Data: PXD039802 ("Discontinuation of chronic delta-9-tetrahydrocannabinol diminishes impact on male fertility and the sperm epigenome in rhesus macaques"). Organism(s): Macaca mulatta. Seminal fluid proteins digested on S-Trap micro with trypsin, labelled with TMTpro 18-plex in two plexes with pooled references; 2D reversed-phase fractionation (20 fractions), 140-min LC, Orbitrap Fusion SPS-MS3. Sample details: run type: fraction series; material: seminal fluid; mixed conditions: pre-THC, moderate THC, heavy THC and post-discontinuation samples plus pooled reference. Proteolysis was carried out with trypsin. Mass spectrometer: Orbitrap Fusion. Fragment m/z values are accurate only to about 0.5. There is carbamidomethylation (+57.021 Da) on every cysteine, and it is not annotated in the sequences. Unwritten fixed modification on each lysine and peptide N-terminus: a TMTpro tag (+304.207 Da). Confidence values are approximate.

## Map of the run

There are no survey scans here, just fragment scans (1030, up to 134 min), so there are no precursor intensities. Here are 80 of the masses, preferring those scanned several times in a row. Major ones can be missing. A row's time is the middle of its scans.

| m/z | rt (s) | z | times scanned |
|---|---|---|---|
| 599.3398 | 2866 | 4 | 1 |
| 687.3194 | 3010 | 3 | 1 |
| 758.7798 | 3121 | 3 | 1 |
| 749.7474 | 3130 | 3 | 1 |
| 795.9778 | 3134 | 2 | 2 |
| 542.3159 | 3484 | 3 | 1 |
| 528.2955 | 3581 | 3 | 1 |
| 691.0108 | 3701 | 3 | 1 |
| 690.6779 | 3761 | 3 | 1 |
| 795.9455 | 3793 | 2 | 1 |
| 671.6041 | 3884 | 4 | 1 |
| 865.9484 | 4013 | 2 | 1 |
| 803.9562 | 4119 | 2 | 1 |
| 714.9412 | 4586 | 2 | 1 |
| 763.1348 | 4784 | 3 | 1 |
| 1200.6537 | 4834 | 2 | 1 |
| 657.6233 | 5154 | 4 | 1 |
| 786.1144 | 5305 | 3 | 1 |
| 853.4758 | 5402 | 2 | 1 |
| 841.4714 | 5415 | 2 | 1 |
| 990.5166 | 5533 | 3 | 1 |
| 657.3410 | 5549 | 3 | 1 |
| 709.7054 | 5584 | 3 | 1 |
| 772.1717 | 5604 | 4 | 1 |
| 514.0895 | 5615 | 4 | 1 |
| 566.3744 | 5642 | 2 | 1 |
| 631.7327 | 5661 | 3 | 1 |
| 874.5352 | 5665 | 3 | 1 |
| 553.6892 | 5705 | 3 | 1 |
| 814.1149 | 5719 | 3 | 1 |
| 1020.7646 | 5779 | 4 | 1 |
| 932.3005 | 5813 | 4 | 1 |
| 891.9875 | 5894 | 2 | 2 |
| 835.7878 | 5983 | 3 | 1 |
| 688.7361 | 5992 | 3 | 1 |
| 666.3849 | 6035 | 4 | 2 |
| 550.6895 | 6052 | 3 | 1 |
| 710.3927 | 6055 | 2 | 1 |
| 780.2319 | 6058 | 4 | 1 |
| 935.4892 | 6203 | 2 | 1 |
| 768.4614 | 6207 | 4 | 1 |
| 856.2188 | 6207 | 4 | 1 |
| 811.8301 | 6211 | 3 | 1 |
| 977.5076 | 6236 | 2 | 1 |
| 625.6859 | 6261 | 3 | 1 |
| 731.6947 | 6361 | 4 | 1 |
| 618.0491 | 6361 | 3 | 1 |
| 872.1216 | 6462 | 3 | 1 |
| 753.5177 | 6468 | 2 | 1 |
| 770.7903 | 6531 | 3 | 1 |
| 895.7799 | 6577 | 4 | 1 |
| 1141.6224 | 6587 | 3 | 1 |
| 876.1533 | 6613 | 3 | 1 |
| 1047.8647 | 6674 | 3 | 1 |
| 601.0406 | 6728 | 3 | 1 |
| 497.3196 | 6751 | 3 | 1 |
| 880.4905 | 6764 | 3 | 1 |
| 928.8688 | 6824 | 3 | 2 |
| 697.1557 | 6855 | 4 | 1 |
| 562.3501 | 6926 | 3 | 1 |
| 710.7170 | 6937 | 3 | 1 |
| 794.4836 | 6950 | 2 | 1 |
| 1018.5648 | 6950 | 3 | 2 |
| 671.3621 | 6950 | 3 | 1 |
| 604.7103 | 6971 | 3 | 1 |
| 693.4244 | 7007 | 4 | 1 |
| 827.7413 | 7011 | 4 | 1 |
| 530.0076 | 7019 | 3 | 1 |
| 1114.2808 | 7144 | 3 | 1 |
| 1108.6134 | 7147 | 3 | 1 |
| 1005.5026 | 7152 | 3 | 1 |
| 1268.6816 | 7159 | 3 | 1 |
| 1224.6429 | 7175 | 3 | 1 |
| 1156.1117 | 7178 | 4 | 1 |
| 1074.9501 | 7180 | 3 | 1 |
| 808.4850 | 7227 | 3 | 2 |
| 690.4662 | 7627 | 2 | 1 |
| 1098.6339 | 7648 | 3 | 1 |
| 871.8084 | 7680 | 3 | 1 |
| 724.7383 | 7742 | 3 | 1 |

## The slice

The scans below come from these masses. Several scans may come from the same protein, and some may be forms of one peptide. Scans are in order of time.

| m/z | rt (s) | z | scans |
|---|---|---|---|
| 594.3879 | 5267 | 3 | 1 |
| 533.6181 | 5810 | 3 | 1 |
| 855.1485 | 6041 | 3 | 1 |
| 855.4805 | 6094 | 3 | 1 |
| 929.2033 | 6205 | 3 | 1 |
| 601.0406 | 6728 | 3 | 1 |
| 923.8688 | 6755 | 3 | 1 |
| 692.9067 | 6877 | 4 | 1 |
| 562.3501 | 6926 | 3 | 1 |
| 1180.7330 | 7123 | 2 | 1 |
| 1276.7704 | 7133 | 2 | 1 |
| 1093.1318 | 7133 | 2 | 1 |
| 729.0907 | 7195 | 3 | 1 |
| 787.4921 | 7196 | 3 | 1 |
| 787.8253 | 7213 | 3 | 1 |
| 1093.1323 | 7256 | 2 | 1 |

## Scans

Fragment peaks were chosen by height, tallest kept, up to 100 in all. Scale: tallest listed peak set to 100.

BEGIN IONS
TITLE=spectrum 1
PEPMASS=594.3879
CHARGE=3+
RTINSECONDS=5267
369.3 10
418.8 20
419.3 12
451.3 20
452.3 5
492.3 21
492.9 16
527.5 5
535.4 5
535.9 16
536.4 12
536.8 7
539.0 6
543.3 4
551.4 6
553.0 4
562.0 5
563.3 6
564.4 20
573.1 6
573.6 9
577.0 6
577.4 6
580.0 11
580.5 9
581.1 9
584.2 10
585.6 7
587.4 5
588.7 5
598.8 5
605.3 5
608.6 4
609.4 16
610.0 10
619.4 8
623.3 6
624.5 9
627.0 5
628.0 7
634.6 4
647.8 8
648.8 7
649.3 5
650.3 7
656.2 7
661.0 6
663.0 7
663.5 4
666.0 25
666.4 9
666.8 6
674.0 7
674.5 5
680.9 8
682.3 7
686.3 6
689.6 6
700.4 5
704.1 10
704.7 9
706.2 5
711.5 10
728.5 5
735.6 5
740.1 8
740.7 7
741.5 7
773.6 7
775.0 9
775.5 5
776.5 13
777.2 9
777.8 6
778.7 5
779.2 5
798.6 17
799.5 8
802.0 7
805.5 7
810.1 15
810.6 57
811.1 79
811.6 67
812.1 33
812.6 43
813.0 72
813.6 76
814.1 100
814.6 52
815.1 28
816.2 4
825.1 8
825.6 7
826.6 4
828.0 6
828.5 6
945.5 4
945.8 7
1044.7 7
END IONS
Sequence: KVFSFLK
Confidence: good
Peak labels: 451.3 [y1] | 564.4 [y2] | 711.5 [y3] | 798.6 [y4] | 945.5 [y5] | 1044.7 [y6] | 369.3 [b1 2+] | 418.8 [b2 2+] | 492.3 [b3 2+] | 535.9 [b4 2+] | 609.4 [b5 2+] | 666.0 [b6 2+] | 452.3 [y1 iso1] | 799.5 [y4 iso1]

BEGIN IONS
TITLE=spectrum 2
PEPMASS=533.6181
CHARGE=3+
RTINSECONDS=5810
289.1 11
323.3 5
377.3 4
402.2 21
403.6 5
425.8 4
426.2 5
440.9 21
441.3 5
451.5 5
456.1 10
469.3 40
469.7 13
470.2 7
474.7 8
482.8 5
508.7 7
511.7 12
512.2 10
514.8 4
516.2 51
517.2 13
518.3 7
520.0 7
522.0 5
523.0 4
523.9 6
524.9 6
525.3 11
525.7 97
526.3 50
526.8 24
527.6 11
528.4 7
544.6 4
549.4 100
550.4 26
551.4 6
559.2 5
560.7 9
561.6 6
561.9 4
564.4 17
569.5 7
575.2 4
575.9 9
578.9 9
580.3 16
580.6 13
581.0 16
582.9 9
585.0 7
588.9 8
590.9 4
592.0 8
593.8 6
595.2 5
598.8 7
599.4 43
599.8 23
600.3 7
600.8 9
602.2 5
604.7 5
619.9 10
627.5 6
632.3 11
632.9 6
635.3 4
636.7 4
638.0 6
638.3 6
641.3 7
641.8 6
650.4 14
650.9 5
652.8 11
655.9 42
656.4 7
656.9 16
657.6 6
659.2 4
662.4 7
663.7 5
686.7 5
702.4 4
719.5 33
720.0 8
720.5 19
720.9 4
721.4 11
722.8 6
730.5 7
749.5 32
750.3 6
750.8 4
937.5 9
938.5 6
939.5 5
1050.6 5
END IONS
Sequence: GSWNMGIFLNR
Confidence: firm
Peak labels: 289.1 [y2] | 402.2 [y3] | 549.4 [y4] | 662.4 [y5] | 719.5 [y6] | 575.9 [y9 2+] | 635.3 [b3] | 749.5 [b4] | 440.9 [b5 2+] | 937.5 [b6] | 469.3 [b6 2+] | 1050.6 [b7] | 525.7 [b7 2+] | 599.4 [b8 2+] | 655.9 [b9 2+] | 550.4 [y4 iso1] | 750.3 [b4 iso1] | 938.5 [b6 iso1]

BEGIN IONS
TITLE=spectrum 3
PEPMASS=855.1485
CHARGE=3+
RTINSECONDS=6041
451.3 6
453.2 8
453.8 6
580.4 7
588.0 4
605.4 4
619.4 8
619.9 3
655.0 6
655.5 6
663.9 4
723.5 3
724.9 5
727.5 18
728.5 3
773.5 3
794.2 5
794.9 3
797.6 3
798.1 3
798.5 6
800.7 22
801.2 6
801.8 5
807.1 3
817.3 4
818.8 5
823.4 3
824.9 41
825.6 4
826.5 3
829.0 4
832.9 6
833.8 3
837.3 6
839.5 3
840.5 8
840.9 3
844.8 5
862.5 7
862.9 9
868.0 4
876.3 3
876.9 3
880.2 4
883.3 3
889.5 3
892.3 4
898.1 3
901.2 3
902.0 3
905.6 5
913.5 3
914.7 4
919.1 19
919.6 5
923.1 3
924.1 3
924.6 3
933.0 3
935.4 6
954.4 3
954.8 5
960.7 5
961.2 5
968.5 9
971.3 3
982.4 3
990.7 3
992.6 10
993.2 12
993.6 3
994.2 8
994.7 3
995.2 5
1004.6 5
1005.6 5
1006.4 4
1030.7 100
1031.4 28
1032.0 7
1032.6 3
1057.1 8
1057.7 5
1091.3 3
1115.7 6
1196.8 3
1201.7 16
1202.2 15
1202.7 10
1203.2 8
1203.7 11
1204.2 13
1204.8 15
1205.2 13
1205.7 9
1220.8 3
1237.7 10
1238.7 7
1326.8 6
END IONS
Sequence: YVRPGGGFVPNFQLFEK
Confidence: firm
Peak labels: 451.3 [y1] | 580.4 [y2] | 727.5 [y3] | 840.5 [y4] | 968.5 [y5] | 1115.7 [y6] | 1326.8 [y8] | 723.5 [b3] | 1237.7 [b9] | 862.9 [b13 2+] | 919.1 [b14 2+] | 992.6 [b15 2+] | 728.5 [y3 iso1] | 1238.7 [b9 iso1]

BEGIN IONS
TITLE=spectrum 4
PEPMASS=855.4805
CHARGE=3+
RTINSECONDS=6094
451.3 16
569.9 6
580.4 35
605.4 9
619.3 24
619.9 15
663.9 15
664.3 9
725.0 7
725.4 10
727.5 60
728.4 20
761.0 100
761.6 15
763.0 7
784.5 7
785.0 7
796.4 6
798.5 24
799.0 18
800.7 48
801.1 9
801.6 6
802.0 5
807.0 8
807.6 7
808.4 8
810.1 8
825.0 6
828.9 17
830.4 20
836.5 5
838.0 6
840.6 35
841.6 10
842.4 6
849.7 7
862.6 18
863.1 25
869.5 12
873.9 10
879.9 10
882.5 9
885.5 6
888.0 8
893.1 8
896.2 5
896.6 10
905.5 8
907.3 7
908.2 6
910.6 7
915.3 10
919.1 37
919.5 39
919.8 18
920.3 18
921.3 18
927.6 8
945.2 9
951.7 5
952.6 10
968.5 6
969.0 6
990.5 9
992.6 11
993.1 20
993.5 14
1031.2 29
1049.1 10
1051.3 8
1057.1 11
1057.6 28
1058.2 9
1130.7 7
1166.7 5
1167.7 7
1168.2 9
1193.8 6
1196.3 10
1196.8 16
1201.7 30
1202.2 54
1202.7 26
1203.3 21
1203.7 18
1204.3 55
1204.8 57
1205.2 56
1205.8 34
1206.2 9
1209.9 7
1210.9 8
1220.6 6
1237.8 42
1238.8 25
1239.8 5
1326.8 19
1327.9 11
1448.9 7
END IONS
Sequence: YVRPGGGFVPNFQLFEK isolated at M+1
Confidence: tentative
Also possible: YVR[Deamidated]PGGGFVPNFQLFEK (speculative); YVRPGGGFVPN[Deamidated]FQLFEK (speculative)
Peak labels, taking the likeliest candidate: 451.3 [y1] | 580.4 [y2] | 727.5 [y3] | 840.6 [y4] | 968.5 [y5] | 1326.8 [y8] | 663.9 [y8 2+] | 921.3 [y14 2+] | 569.9 [b8 2+] | 1237.8 [b9] | 619.3 [b9 2+] | 1448.9 [b11] | 725.4 [b11 2+] | 798.5 [b12 2+] | 862.6 [b13 2+] | 919.1 [b14 2+] | 992.6 [b15 2+] | 1057.6 [b16 2+] | 728.4 [y3 iso1] | 841.6 [y4 iso1] | 1238.8 [b9 iso1] | 1327.9 [y8 iso1]

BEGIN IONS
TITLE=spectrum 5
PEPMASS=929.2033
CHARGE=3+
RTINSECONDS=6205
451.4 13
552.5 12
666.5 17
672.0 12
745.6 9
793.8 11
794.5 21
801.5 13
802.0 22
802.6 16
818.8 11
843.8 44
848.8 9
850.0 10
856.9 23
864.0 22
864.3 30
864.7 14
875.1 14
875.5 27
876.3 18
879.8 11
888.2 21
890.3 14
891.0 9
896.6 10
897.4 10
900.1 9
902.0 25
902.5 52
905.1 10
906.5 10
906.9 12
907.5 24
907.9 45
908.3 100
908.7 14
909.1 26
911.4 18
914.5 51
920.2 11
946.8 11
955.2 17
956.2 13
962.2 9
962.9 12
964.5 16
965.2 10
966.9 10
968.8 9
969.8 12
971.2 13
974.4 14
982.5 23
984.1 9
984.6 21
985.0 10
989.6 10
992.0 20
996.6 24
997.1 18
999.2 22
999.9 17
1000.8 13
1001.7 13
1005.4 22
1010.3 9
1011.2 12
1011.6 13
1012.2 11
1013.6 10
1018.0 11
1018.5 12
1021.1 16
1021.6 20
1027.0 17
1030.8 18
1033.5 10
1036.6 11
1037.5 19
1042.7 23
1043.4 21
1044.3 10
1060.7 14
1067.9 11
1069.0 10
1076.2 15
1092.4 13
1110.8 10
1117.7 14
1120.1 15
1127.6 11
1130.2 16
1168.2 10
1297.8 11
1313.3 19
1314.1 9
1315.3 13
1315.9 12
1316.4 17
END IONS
Sequence: FN[Deamidated]KPFVFLM[Oxidation]IEQNTK
Confidence: tentative
Peak labels: 451.4 [y1] | 552.5 [y2] | 666.5 [y3] | 794.5 [y4] | 1036.6 [y6] | 745.6 [b7 2+] | 802.0 [b8 2+] | 875.5 [b9 2+] | 996.6 [b11 2+] | 1060.7 [b12 2+] | 1117.7 [b13 2+]

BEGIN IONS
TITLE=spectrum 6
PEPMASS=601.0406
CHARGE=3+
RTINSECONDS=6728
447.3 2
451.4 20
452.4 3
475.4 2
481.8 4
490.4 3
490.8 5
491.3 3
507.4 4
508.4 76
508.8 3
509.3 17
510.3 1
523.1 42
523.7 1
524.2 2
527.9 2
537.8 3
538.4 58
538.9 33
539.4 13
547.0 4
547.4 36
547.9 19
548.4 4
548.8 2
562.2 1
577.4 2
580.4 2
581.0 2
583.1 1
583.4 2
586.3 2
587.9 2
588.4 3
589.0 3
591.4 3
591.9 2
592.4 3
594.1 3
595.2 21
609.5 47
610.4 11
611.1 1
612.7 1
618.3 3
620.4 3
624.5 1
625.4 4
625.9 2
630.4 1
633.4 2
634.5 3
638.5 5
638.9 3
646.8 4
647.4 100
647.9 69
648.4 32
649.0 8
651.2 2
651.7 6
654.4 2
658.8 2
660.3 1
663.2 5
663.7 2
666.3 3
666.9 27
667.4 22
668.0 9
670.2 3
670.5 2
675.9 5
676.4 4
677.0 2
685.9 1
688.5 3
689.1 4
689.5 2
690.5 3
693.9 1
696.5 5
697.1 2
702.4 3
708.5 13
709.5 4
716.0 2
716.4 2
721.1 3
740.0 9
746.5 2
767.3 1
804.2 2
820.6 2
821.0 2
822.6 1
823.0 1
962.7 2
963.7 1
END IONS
Sequence: AVTGIFSLVTGK
Confidence: firm
Peak labels: 451.4 [y1] | 508.4 [y2] | 609.5 [y3] | 708.5 [y4] | 633.4 [b4] | 746.5 [b5] | 547.4 [b8 2+] | 647.4 [b10 2+] | 538.4 [b8-H2O 2+] | 666.9 [b11-H2O 2+] | 595.2 [precursor-H2O 3+] | 452.4 [y1 iso1] | 610.4 [y3 iso1] | 709.5 [y4 iso1]

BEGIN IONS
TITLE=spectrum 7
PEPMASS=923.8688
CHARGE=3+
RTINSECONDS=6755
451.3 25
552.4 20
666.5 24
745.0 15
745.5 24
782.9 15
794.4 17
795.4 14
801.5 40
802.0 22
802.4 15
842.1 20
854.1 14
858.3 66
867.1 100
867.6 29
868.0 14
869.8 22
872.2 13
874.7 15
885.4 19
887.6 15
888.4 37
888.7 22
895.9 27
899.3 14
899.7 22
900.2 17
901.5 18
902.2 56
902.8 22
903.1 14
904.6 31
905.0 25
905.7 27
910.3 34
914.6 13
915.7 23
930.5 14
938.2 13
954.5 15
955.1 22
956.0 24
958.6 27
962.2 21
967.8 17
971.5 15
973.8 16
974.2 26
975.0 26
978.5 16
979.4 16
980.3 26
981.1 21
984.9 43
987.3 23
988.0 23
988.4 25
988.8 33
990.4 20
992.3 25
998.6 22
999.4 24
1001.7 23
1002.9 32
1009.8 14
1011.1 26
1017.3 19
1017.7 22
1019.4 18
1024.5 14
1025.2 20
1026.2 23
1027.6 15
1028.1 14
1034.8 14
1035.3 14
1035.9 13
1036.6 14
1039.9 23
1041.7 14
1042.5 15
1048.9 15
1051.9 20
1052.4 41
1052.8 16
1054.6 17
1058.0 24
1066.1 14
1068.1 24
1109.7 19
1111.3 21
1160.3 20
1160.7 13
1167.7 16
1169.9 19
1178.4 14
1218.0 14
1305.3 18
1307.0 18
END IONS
Sequence: FNKPFVFLMIEQNTK isolated at M+1
Confidence: speculative
Also possible: FN[Deamidated]KPFVFLMIEQNTK (speculative); FNKPFVFLMIEQ[Deamidated]NTK (speculative)
Peak labels, taking the likeliest candidate: 451.3 [y1] | 552.4 [y2] | 666.5 [y3] | 794.4 [y4] | 1036.6 [y6] | 1167.7 [y7] | 998.6 [b3] | 745.0 [b7 2+] | 801.5 [b8 2+] | 867.1 [b9 2+] | 1052.4 [b12 2+]

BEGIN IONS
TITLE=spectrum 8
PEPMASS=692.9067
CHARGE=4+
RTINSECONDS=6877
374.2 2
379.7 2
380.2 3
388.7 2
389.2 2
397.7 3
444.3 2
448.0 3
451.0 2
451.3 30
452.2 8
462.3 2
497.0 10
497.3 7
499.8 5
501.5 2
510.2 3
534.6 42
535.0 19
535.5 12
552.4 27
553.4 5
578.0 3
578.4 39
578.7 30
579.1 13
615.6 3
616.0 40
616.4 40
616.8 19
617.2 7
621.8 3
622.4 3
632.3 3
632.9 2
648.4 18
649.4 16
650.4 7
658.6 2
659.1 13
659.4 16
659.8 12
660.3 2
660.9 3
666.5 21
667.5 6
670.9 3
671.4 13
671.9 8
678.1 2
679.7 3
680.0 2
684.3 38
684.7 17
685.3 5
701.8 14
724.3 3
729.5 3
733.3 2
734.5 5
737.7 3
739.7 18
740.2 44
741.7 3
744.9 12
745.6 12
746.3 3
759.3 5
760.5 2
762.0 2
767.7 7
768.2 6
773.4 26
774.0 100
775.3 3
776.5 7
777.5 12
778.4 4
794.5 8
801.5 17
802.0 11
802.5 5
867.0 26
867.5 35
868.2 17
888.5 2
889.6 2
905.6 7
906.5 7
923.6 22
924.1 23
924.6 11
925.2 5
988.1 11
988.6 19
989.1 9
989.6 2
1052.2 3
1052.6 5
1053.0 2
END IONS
Sequence: FNKPFVFLMIEQNTK
Confidence: firm
Peak labels: 451.3 [y1] | 552.4 [y2] | 666.5 [y3] | 794.5 [y4] | 923.6 [y5] | 773.4 [y14 3+] | 671.4 [b6 2+] | 744.9 [b7 2+] | 801.5 [b8 2+] | 867.0 [b9 2+] | 988.1 [b11 2+] | 648.4 [y3-H2O] | 777.5 [y4-NH3] | 553.4 [y2 iso1] | 667.5 [y3 iso1] | 778.4 [y4-NH3 iso1]

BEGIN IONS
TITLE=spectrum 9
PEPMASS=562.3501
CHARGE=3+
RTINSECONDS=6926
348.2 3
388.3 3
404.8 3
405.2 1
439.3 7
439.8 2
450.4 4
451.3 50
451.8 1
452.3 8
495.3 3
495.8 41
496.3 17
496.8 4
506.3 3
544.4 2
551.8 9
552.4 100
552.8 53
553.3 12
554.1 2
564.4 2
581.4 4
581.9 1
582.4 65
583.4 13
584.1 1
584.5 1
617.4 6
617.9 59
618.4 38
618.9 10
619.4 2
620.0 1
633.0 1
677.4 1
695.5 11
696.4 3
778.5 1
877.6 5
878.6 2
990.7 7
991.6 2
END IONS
Sequence: LSSWVLLMK
Confidence: firm
Peak labels: 451.3 [y1] | 582.4 [y2] | 695.5 [y3] | 348.2 [y3 2+] | 404.8 [y4 2+] | 877.6 [b5] | 439.3 [b5 2+] | 990.7 [b6] | 495.8 [b6 2+] | 552.4 [b7 2+] | 617.9 [b8 2+] | 583.4 [y2 iso1] | 696.4 [y3 iso1] | 878.6 [b5 iso1] | 991.6 [b6 iso1]

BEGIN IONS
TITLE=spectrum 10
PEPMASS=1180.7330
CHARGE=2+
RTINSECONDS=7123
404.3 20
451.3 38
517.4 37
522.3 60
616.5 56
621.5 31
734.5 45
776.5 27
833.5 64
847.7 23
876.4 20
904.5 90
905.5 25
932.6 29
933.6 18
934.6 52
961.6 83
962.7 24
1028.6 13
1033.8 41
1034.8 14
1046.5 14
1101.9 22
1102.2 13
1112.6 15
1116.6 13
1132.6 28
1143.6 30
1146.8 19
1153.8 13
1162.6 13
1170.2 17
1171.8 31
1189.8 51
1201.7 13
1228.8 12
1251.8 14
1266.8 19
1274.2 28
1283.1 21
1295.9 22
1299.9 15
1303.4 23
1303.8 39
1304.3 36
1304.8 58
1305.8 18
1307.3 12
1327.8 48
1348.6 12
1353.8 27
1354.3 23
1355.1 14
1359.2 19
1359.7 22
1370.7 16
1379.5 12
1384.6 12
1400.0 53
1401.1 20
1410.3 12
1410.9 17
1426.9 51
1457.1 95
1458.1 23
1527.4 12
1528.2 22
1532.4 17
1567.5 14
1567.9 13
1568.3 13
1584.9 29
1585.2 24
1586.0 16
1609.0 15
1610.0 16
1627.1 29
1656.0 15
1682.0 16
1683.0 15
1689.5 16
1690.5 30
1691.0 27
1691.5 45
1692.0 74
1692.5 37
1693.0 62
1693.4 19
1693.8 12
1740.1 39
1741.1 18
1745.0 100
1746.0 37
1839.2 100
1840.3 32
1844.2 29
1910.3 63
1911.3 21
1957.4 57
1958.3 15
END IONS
Sequence: VLVCGAGPIGVVSLLVAK
Confidence: firm
Peak labels: 451.3 [y1] | 522.3 [y2] | 621.5 [y3] | 734.5 [y4] | 847.7 [y5] | 934.6 [y6] | 1033.8 [y7] | 1189.8 [y9] | 1400.0 [y11] | 1457.1 [y12] | 1584.9 [y14] | 1745.0 [y15] | 1844.2 [y16] | 1957.4 [y17] | 404.3 [b1] | 517.4 [b2] | 616.5 [b3] | 776.5 [b4] | 833.5 [b5] | 904.5 [b6] | 961.6 [b7] | 1228.8 [b10] | 1327.8 [b11] | 1426.9 [b12] | 1627.1 [b14] | 1740.1 [b15] | 1839.2 [b16] | 1910.3 [b17] | 1153.8 [b9-H2O] | 1609.0 [b14-H2O] | 905.5 [b6 iso1] | 962.7 [b7 iso1] | 1034.8 [y7 iso1] | 1401.1 [y11 iso1] | 1458.1 [y12 iso1] | 1610.0 [b14-H2O iso1] | 1741.1 [b15 iso1] | 1746.0 [y15 iso1] | 1840.3 [b16 iso1] | 1911.3 [b17 iso1] | 1958.3 [y17 iso1]

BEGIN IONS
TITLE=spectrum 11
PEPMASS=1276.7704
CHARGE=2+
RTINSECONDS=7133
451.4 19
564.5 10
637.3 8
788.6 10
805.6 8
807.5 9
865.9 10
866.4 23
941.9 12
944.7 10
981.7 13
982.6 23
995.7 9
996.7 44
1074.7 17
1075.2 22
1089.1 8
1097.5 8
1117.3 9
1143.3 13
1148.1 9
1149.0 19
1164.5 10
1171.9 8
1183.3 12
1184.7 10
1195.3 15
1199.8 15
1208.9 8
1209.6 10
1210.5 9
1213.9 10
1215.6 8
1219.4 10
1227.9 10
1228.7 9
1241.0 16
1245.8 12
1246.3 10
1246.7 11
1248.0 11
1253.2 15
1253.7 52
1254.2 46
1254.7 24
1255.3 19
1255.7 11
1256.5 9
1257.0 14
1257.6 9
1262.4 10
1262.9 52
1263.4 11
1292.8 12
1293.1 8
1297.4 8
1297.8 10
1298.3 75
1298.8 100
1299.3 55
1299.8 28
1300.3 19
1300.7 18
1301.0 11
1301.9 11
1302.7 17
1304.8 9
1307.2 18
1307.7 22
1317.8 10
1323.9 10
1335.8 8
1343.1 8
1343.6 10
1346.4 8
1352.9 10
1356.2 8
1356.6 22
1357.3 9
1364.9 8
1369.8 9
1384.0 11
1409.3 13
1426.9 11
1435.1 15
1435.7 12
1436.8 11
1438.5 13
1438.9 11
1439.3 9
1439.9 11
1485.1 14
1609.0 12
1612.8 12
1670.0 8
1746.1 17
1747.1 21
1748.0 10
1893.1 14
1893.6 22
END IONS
Sequence: LLIVSNPVDILTYVAWK
Confidence: speculative
Peak labels: 451.4 [y1] | 637.3 [y2] | 807.5 [y4] | 1184.7 [y7] | 1297.8 [y8] | 1609.0 [y11] | 944.7 [b6] | 1746.1 [b13] | 1747.1 [b13 iso1]

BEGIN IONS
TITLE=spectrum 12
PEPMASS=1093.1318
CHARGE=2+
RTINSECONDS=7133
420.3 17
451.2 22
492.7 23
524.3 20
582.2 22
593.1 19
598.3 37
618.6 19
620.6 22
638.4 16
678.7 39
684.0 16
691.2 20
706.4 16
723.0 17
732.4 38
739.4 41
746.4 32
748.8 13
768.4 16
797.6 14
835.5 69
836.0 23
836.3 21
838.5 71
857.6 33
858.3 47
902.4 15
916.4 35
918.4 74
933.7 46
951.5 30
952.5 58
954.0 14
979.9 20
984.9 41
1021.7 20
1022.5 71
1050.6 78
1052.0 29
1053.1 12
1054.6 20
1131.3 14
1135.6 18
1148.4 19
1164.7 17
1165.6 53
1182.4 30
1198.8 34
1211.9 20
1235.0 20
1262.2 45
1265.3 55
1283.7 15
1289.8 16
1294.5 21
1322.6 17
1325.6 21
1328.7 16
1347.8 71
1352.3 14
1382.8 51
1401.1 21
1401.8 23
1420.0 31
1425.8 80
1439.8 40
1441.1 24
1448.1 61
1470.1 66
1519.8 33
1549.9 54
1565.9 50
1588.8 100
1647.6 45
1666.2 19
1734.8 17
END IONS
Sequence: DTVFALVNYIFFK
Confidence: firm
Peak labels: 451.2 [y1] | 598.3 [y2] | 1021.7 [y5] | 1135.6 [y6] | 1347.8 [y8] | 1565.9 [y10] | 420.3 [b1] | 838.5 [b5] | 951.5 [b6] | 1050.6 [b7] | 1164.7 [b8] | 1401.8 [y9-NH3]

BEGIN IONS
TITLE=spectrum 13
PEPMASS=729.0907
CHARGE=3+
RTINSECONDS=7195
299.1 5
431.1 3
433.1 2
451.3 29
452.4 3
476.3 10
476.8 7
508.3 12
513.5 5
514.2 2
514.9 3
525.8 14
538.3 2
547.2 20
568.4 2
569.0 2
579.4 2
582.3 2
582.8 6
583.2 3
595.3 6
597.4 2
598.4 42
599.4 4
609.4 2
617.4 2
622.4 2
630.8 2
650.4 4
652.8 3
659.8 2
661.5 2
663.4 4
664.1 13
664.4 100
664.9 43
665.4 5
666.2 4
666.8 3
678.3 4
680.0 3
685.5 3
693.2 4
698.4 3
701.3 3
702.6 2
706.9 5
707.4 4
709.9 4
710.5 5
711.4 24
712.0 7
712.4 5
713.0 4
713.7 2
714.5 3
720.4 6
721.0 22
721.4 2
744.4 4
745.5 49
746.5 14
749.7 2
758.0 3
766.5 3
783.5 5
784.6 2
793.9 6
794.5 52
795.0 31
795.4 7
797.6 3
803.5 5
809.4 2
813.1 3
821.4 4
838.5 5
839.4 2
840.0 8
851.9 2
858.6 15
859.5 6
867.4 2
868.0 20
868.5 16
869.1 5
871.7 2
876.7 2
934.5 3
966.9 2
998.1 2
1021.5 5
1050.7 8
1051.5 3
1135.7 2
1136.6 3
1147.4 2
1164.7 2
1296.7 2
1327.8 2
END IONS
The same neutral mass as scan 12, at another charge. The peaks in common include that scan's b5, b7, b8, y1, y2 and y6.
Sequence: DTVFALVNYIFFK
Confidence: firm
Peak labels: 451.3 [y1] | 598.4 [y2] | 745.5 [y3] | 858.6 [y4] | 1135.7 [y6] | 568.4 [y6 2+] | 783.5 [y10 2+] | 838.5 [b5] | 476.3 [b6 2+] | 1050.7 [b7] | 525.8 [b7 2+] | 1164.7 [b8] | 1327.8 [b9] | 664.4 [b9 2+] | 721.0 [b10 2+] | 794.5 [b11 2+] | 868.0 [b12 2+] | 452.4 [y1 iso1] | 599.4 [y2 iso1] | 746.5 [y3 iso1] | 839.4 [b5 iso1] | 859.5 [y4 iso1] | 1051.5 [b7 iso1]

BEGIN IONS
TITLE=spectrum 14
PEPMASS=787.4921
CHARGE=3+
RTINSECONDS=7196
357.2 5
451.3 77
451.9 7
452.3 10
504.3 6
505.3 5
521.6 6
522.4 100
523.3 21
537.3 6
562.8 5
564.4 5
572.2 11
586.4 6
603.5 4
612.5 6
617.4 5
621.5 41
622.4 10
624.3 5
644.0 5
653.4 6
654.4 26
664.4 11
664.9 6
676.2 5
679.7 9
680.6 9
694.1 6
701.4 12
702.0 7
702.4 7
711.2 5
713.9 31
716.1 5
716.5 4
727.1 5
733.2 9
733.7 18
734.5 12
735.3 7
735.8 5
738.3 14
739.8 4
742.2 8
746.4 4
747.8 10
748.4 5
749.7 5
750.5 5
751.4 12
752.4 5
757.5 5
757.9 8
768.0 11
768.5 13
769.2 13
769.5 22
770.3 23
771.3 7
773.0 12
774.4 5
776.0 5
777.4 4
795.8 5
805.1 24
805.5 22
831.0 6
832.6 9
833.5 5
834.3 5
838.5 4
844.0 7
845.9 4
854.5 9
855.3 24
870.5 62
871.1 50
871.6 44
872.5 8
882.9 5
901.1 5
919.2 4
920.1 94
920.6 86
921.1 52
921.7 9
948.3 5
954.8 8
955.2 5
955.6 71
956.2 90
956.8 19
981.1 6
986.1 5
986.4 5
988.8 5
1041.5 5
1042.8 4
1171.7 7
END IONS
The same neutral mass as scan 10, at another charge. Shared peaks include that scan's y1, y2, y3 and y4.
Sequence: VLVCGAGPIGVVSLLVAK
Confidence: good
Peak labels: 451.3 [y1] | 522.4 [y2] | 621.5 [y3] | 734.5 [y4] | 1171.7 [b9] | 664.4 [b11 2+] | 713.9 [b12 2+] | 870.5 [b15 2+] | 920.1 [b16 2+] | 955.6 [b17 2+] | 805.1 [b14-H2O 2+] | 523.3 [y2 iso1] | 622.4 [y3 iso1] | 735.3 [y4 iso1]

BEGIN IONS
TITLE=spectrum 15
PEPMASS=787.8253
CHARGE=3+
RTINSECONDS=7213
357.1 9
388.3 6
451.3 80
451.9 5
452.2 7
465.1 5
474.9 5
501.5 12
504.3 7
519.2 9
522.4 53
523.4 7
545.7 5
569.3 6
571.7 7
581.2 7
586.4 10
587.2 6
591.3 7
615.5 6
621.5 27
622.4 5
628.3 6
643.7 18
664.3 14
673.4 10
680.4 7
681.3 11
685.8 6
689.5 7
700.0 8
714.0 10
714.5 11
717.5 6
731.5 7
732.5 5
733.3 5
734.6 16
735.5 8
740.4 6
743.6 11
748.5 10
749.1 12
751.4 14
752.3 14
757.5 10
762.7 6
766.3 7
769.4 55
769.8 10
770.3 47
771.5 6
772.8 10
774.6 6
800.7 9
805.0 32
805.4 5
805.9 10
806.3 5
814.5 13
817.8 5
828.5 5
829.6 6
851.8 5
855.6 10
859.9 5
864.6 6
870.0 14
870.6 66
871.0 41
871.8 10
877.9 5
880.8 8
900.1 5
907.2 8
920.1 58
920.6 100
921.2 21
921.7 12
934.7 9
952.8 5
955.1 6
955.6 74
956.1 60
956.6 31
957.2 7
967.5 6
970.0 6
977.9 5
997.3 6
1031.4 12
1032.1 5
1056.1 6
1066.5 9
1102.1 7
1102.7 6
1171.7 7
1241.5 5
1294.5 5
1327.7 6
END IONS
Sequence: VLVCGAGPIGVVSLLVAK isolated at M+1
Confidence: good
Peak labels: 451.3 [y1] | 522.4 [y2] | 621.5 [y3] | 734.6 [y4] | 934.7 [y6] | 1171.7 [b9] | 1327.7 [b11] | 664.3 [b11 2+] | 714.0 [b12 2+] | 757.5 [b13 2+] | 870.6 [b15 2+] | 920.6 [b16 2+] | 955.6 [b17 2+] | 717.5 [y4-NH3] | 829.6 [y5-H2O] | 805.0 [b14-H2O 2+] | 586.4 [b9 2+ or y9-H2O 2+] | 748.5 [b13-H2O 2+ or a4] | 523.4 [y2 iso1] | 622.4 [y3 iso1] | 735.5 [y4 iso1]

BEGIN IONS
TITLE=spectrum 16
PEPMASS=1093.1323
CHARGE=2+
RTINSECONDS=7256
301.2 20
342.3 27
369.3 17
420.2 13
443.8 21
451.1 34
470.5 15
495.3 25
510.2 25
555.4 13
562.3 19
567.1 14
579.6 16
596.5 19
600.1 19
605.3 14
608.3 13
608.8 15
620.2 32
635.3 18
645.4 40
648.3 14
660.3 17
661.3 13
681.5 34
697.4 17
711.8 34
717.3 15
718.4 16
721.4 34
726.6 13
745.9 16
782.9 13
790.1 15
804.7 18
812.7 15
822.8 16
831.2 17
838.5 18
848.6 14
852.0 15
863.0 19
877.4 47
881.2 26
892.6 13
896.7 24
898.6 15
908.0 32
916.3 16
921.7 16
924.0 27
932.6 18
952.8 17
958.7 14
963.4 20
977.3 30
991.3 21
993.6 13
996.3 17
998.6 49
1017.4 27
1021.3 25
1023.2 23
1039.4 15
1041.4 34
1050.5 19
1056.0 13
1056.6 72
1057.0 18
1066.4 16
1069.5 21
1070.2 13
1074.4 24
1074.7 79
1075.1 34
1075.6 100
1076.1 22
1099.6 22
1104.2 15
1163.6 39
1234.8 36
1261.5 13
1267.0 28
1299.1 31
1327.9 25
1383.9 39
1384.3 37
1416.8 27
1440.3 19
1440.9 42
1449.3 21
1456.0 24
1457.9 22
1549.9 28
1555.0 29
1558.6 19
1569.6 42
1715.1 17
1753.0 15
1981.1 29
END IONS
Same neutral mass as scan 13, in a different charge state. Shared peaks include that scan's b5, b7, b9 and y1.
Sequence: DTVFALVNYIFFK
Confidence: good
Peak labels: 451.1 [y1] | 1234.8 [y7] | 420.2 [b1] | 620.2 [b3] | 838.5 [b5] | 1050.5 [b7] | 1327.9 [b9] | 1440.9 [b10]

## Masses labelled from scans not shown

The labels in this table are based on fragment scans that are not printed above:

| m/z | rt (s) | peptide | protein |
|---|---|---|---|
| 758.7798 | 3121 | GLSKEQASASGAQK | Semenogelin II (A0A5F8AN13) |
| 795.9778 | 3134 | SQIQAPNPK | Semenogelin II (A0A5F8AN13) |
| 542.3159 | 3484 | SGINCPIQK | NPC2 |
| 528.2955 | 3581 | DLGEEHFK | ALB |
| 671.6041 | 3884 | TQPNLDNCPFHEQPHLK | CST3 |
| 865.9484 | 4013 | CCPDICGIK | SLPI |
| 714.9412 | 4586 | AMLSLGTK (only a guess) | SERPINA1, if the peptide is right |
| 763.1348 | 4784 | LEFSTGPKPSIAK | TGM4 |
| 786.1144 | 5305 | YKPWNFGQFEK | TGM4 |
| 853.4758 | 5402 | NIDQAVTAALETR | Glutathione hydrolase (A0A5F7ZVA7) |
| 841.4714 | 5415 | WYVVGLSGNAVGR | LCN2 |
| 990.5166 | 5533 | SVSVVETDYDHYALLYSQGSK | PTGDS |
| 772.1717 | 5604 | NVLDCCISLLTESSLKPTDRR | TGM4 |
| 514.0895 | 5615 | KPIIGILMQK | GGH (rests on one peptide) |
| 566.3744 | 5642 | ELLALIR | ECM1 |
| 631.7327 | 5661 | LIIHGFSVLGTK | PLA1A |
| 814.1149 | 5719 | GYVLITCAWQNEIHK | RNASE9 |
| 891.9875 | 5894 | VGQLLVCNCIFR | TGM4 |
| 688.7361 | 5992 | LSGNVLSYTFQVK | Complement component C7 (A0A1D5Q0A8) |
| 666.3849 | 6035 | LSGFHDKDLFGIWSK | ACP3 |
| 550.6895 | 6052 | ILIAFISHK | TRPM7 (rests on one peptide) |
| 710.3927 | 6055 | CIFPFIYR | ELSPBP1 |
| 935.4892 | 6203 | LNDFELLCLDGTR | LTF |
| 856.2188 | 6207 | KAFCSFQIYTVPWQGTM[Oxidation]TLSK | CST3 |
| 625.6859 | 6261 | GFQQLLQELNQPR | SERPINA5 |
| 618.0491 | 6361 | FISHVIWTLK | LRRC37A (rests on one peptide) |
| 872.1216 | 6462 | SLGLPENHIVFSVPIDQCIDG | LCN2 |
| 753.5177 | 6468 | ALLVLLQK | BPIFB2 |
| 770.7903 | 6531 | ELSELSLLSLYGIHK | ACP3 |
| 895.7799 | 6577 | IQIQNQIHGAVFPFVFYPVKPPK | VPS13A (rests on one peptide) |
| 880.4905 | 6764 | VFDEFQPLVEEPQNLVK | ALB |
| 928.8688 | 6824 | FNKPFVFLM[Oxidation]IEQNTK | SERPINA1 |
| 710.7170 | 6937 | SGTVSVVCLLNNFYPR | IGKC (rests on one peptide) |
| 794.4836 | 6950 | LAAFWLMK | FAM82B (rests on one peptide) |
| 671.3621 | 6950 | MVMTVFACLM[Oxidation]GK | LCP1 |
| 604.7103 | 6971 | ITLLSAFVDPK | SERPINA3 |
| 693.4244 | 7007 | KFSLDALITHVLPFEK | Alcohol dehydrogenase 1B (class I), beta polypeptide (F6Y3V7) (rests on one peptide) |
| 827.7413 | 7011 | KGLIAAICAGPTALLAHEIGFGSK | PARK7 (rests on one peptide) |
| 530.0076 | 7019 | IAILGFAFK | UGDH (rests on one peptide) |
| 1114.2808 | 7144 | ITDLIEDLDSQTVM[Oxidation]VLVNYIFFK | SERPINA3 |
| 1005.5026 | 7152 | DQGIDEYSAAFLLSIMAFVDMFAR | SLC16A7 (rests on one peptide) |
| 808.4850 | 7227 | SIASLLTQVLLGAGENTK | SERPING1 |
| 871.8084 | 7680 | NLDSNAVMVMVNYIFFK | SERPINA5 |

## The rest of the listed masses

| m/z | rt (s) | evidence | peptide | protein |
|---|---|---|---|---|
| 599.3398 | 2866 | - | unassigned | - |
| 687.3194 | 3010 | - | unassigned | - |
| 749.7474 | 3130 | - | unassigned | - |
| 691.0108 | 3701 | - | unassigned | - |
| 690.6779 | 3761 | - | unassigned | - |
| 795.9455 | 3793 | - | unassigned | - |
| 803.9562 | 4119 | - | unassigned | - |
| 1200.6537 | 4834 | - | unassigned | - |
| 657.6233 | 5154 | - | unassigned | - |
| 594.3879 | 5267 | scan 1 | KVFSFLK | GPX5 |
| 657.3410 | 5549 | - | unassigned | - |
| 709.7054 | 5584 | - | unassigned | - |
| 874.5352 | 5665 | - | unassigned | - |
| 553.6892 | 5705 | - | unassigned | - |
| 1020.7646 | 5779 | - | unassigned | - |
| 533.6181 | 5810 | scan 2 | GSWNMGIFLNR | PEBP4 |
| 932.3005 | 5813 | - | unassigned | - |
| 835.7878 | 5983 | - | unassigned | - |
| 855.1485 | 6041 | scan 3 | YVRPGGGFVPNFQLFEK | GPX5 |
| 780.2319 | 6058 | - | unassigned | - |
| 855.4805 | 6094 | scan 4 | YVRPGGGFVPNFQLFEK isolated at M+1 (modification uncertain) | GPX5 |
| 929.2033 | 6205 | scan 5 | FN[Deamidated]KPFVFLM[Oxidation]IEQNTK (uncertain) | SERPINA1, if the peptide is right |
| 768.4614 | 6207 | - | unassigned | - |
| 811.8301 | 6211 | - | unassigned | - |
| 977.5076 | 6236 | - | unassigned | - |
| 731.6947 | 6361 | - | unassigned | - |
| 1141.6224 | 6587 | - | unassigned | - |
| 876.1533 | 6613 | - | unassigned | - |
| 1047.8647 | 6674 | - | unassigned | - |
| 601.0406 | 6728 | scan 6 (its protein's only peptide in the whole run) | AVTGIFSLVTGK | NADSYN1 (rests on one peptide) |
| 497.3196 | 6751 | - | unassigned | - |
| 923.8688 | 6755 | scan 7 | FNKPFVFLMIEQNTK isolated at M+1 (only a guess) | SERPINA1, if the peptide is right |
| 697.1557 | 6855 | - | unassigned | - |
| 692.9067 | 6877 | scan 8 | FNKPFVFLMIEQNTK | SERPINA1 |
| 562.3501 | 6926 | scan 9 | LSSWVLLMK | SERPINA1 |
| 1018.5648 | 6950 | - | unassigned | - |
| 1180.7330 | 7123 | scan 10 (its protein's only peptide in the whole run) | VLVCGAGPIGVVSLLVAK | SORD (rests on one peptide) |
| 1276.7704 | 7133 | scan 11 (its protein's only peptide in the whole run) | LLIVSNPVDILTYVAWK (only a guess) | LDHA, if the peptide is right (rests on one peptide) |
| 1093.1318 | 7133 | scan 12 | DTVFALVNYIFFK | SERPINA1 |
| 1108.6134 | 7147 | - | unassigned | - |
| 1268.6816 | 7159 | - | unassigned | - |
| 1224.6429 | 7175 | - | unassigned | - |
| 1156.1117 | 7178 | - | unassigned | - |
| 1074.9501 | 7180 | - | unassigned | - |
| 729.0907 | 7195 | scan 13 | DTVFALVNYIFFK | SERPINA1 |
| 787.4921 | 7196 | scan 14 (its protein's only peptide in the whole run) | VLVCGAGPIGVVSLLVAK | SORD (rests on one peptide) |
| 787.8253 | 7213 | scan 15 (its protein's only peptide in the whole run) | VLVCGAGPIGVVSLLVAK isolated at M+1 | SORD (rests on one peptide) |
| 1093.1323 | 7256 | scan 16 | DTVFALVNYIFFK | SERPINA1 |
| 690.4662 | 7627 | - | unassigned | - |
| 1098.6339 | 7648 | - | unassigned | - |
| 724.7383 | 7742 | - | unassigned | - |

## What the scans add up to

- Scans 1, 3 and 4: 2 peptides of Glutathione peroxidase (GPX5, F6Q074). These scans cover residues 121-137 and 147-153 of its 221 residues.
- Scans 8, 9, 12, 13 and 16: 3 peptides of Alpha-1-antitrypsin (SERPINA1, F6U0C8). These scans cover residues 243-255, 299-307 and 430-444 of its 458 residues. Scans 5 and 7 may belong here too.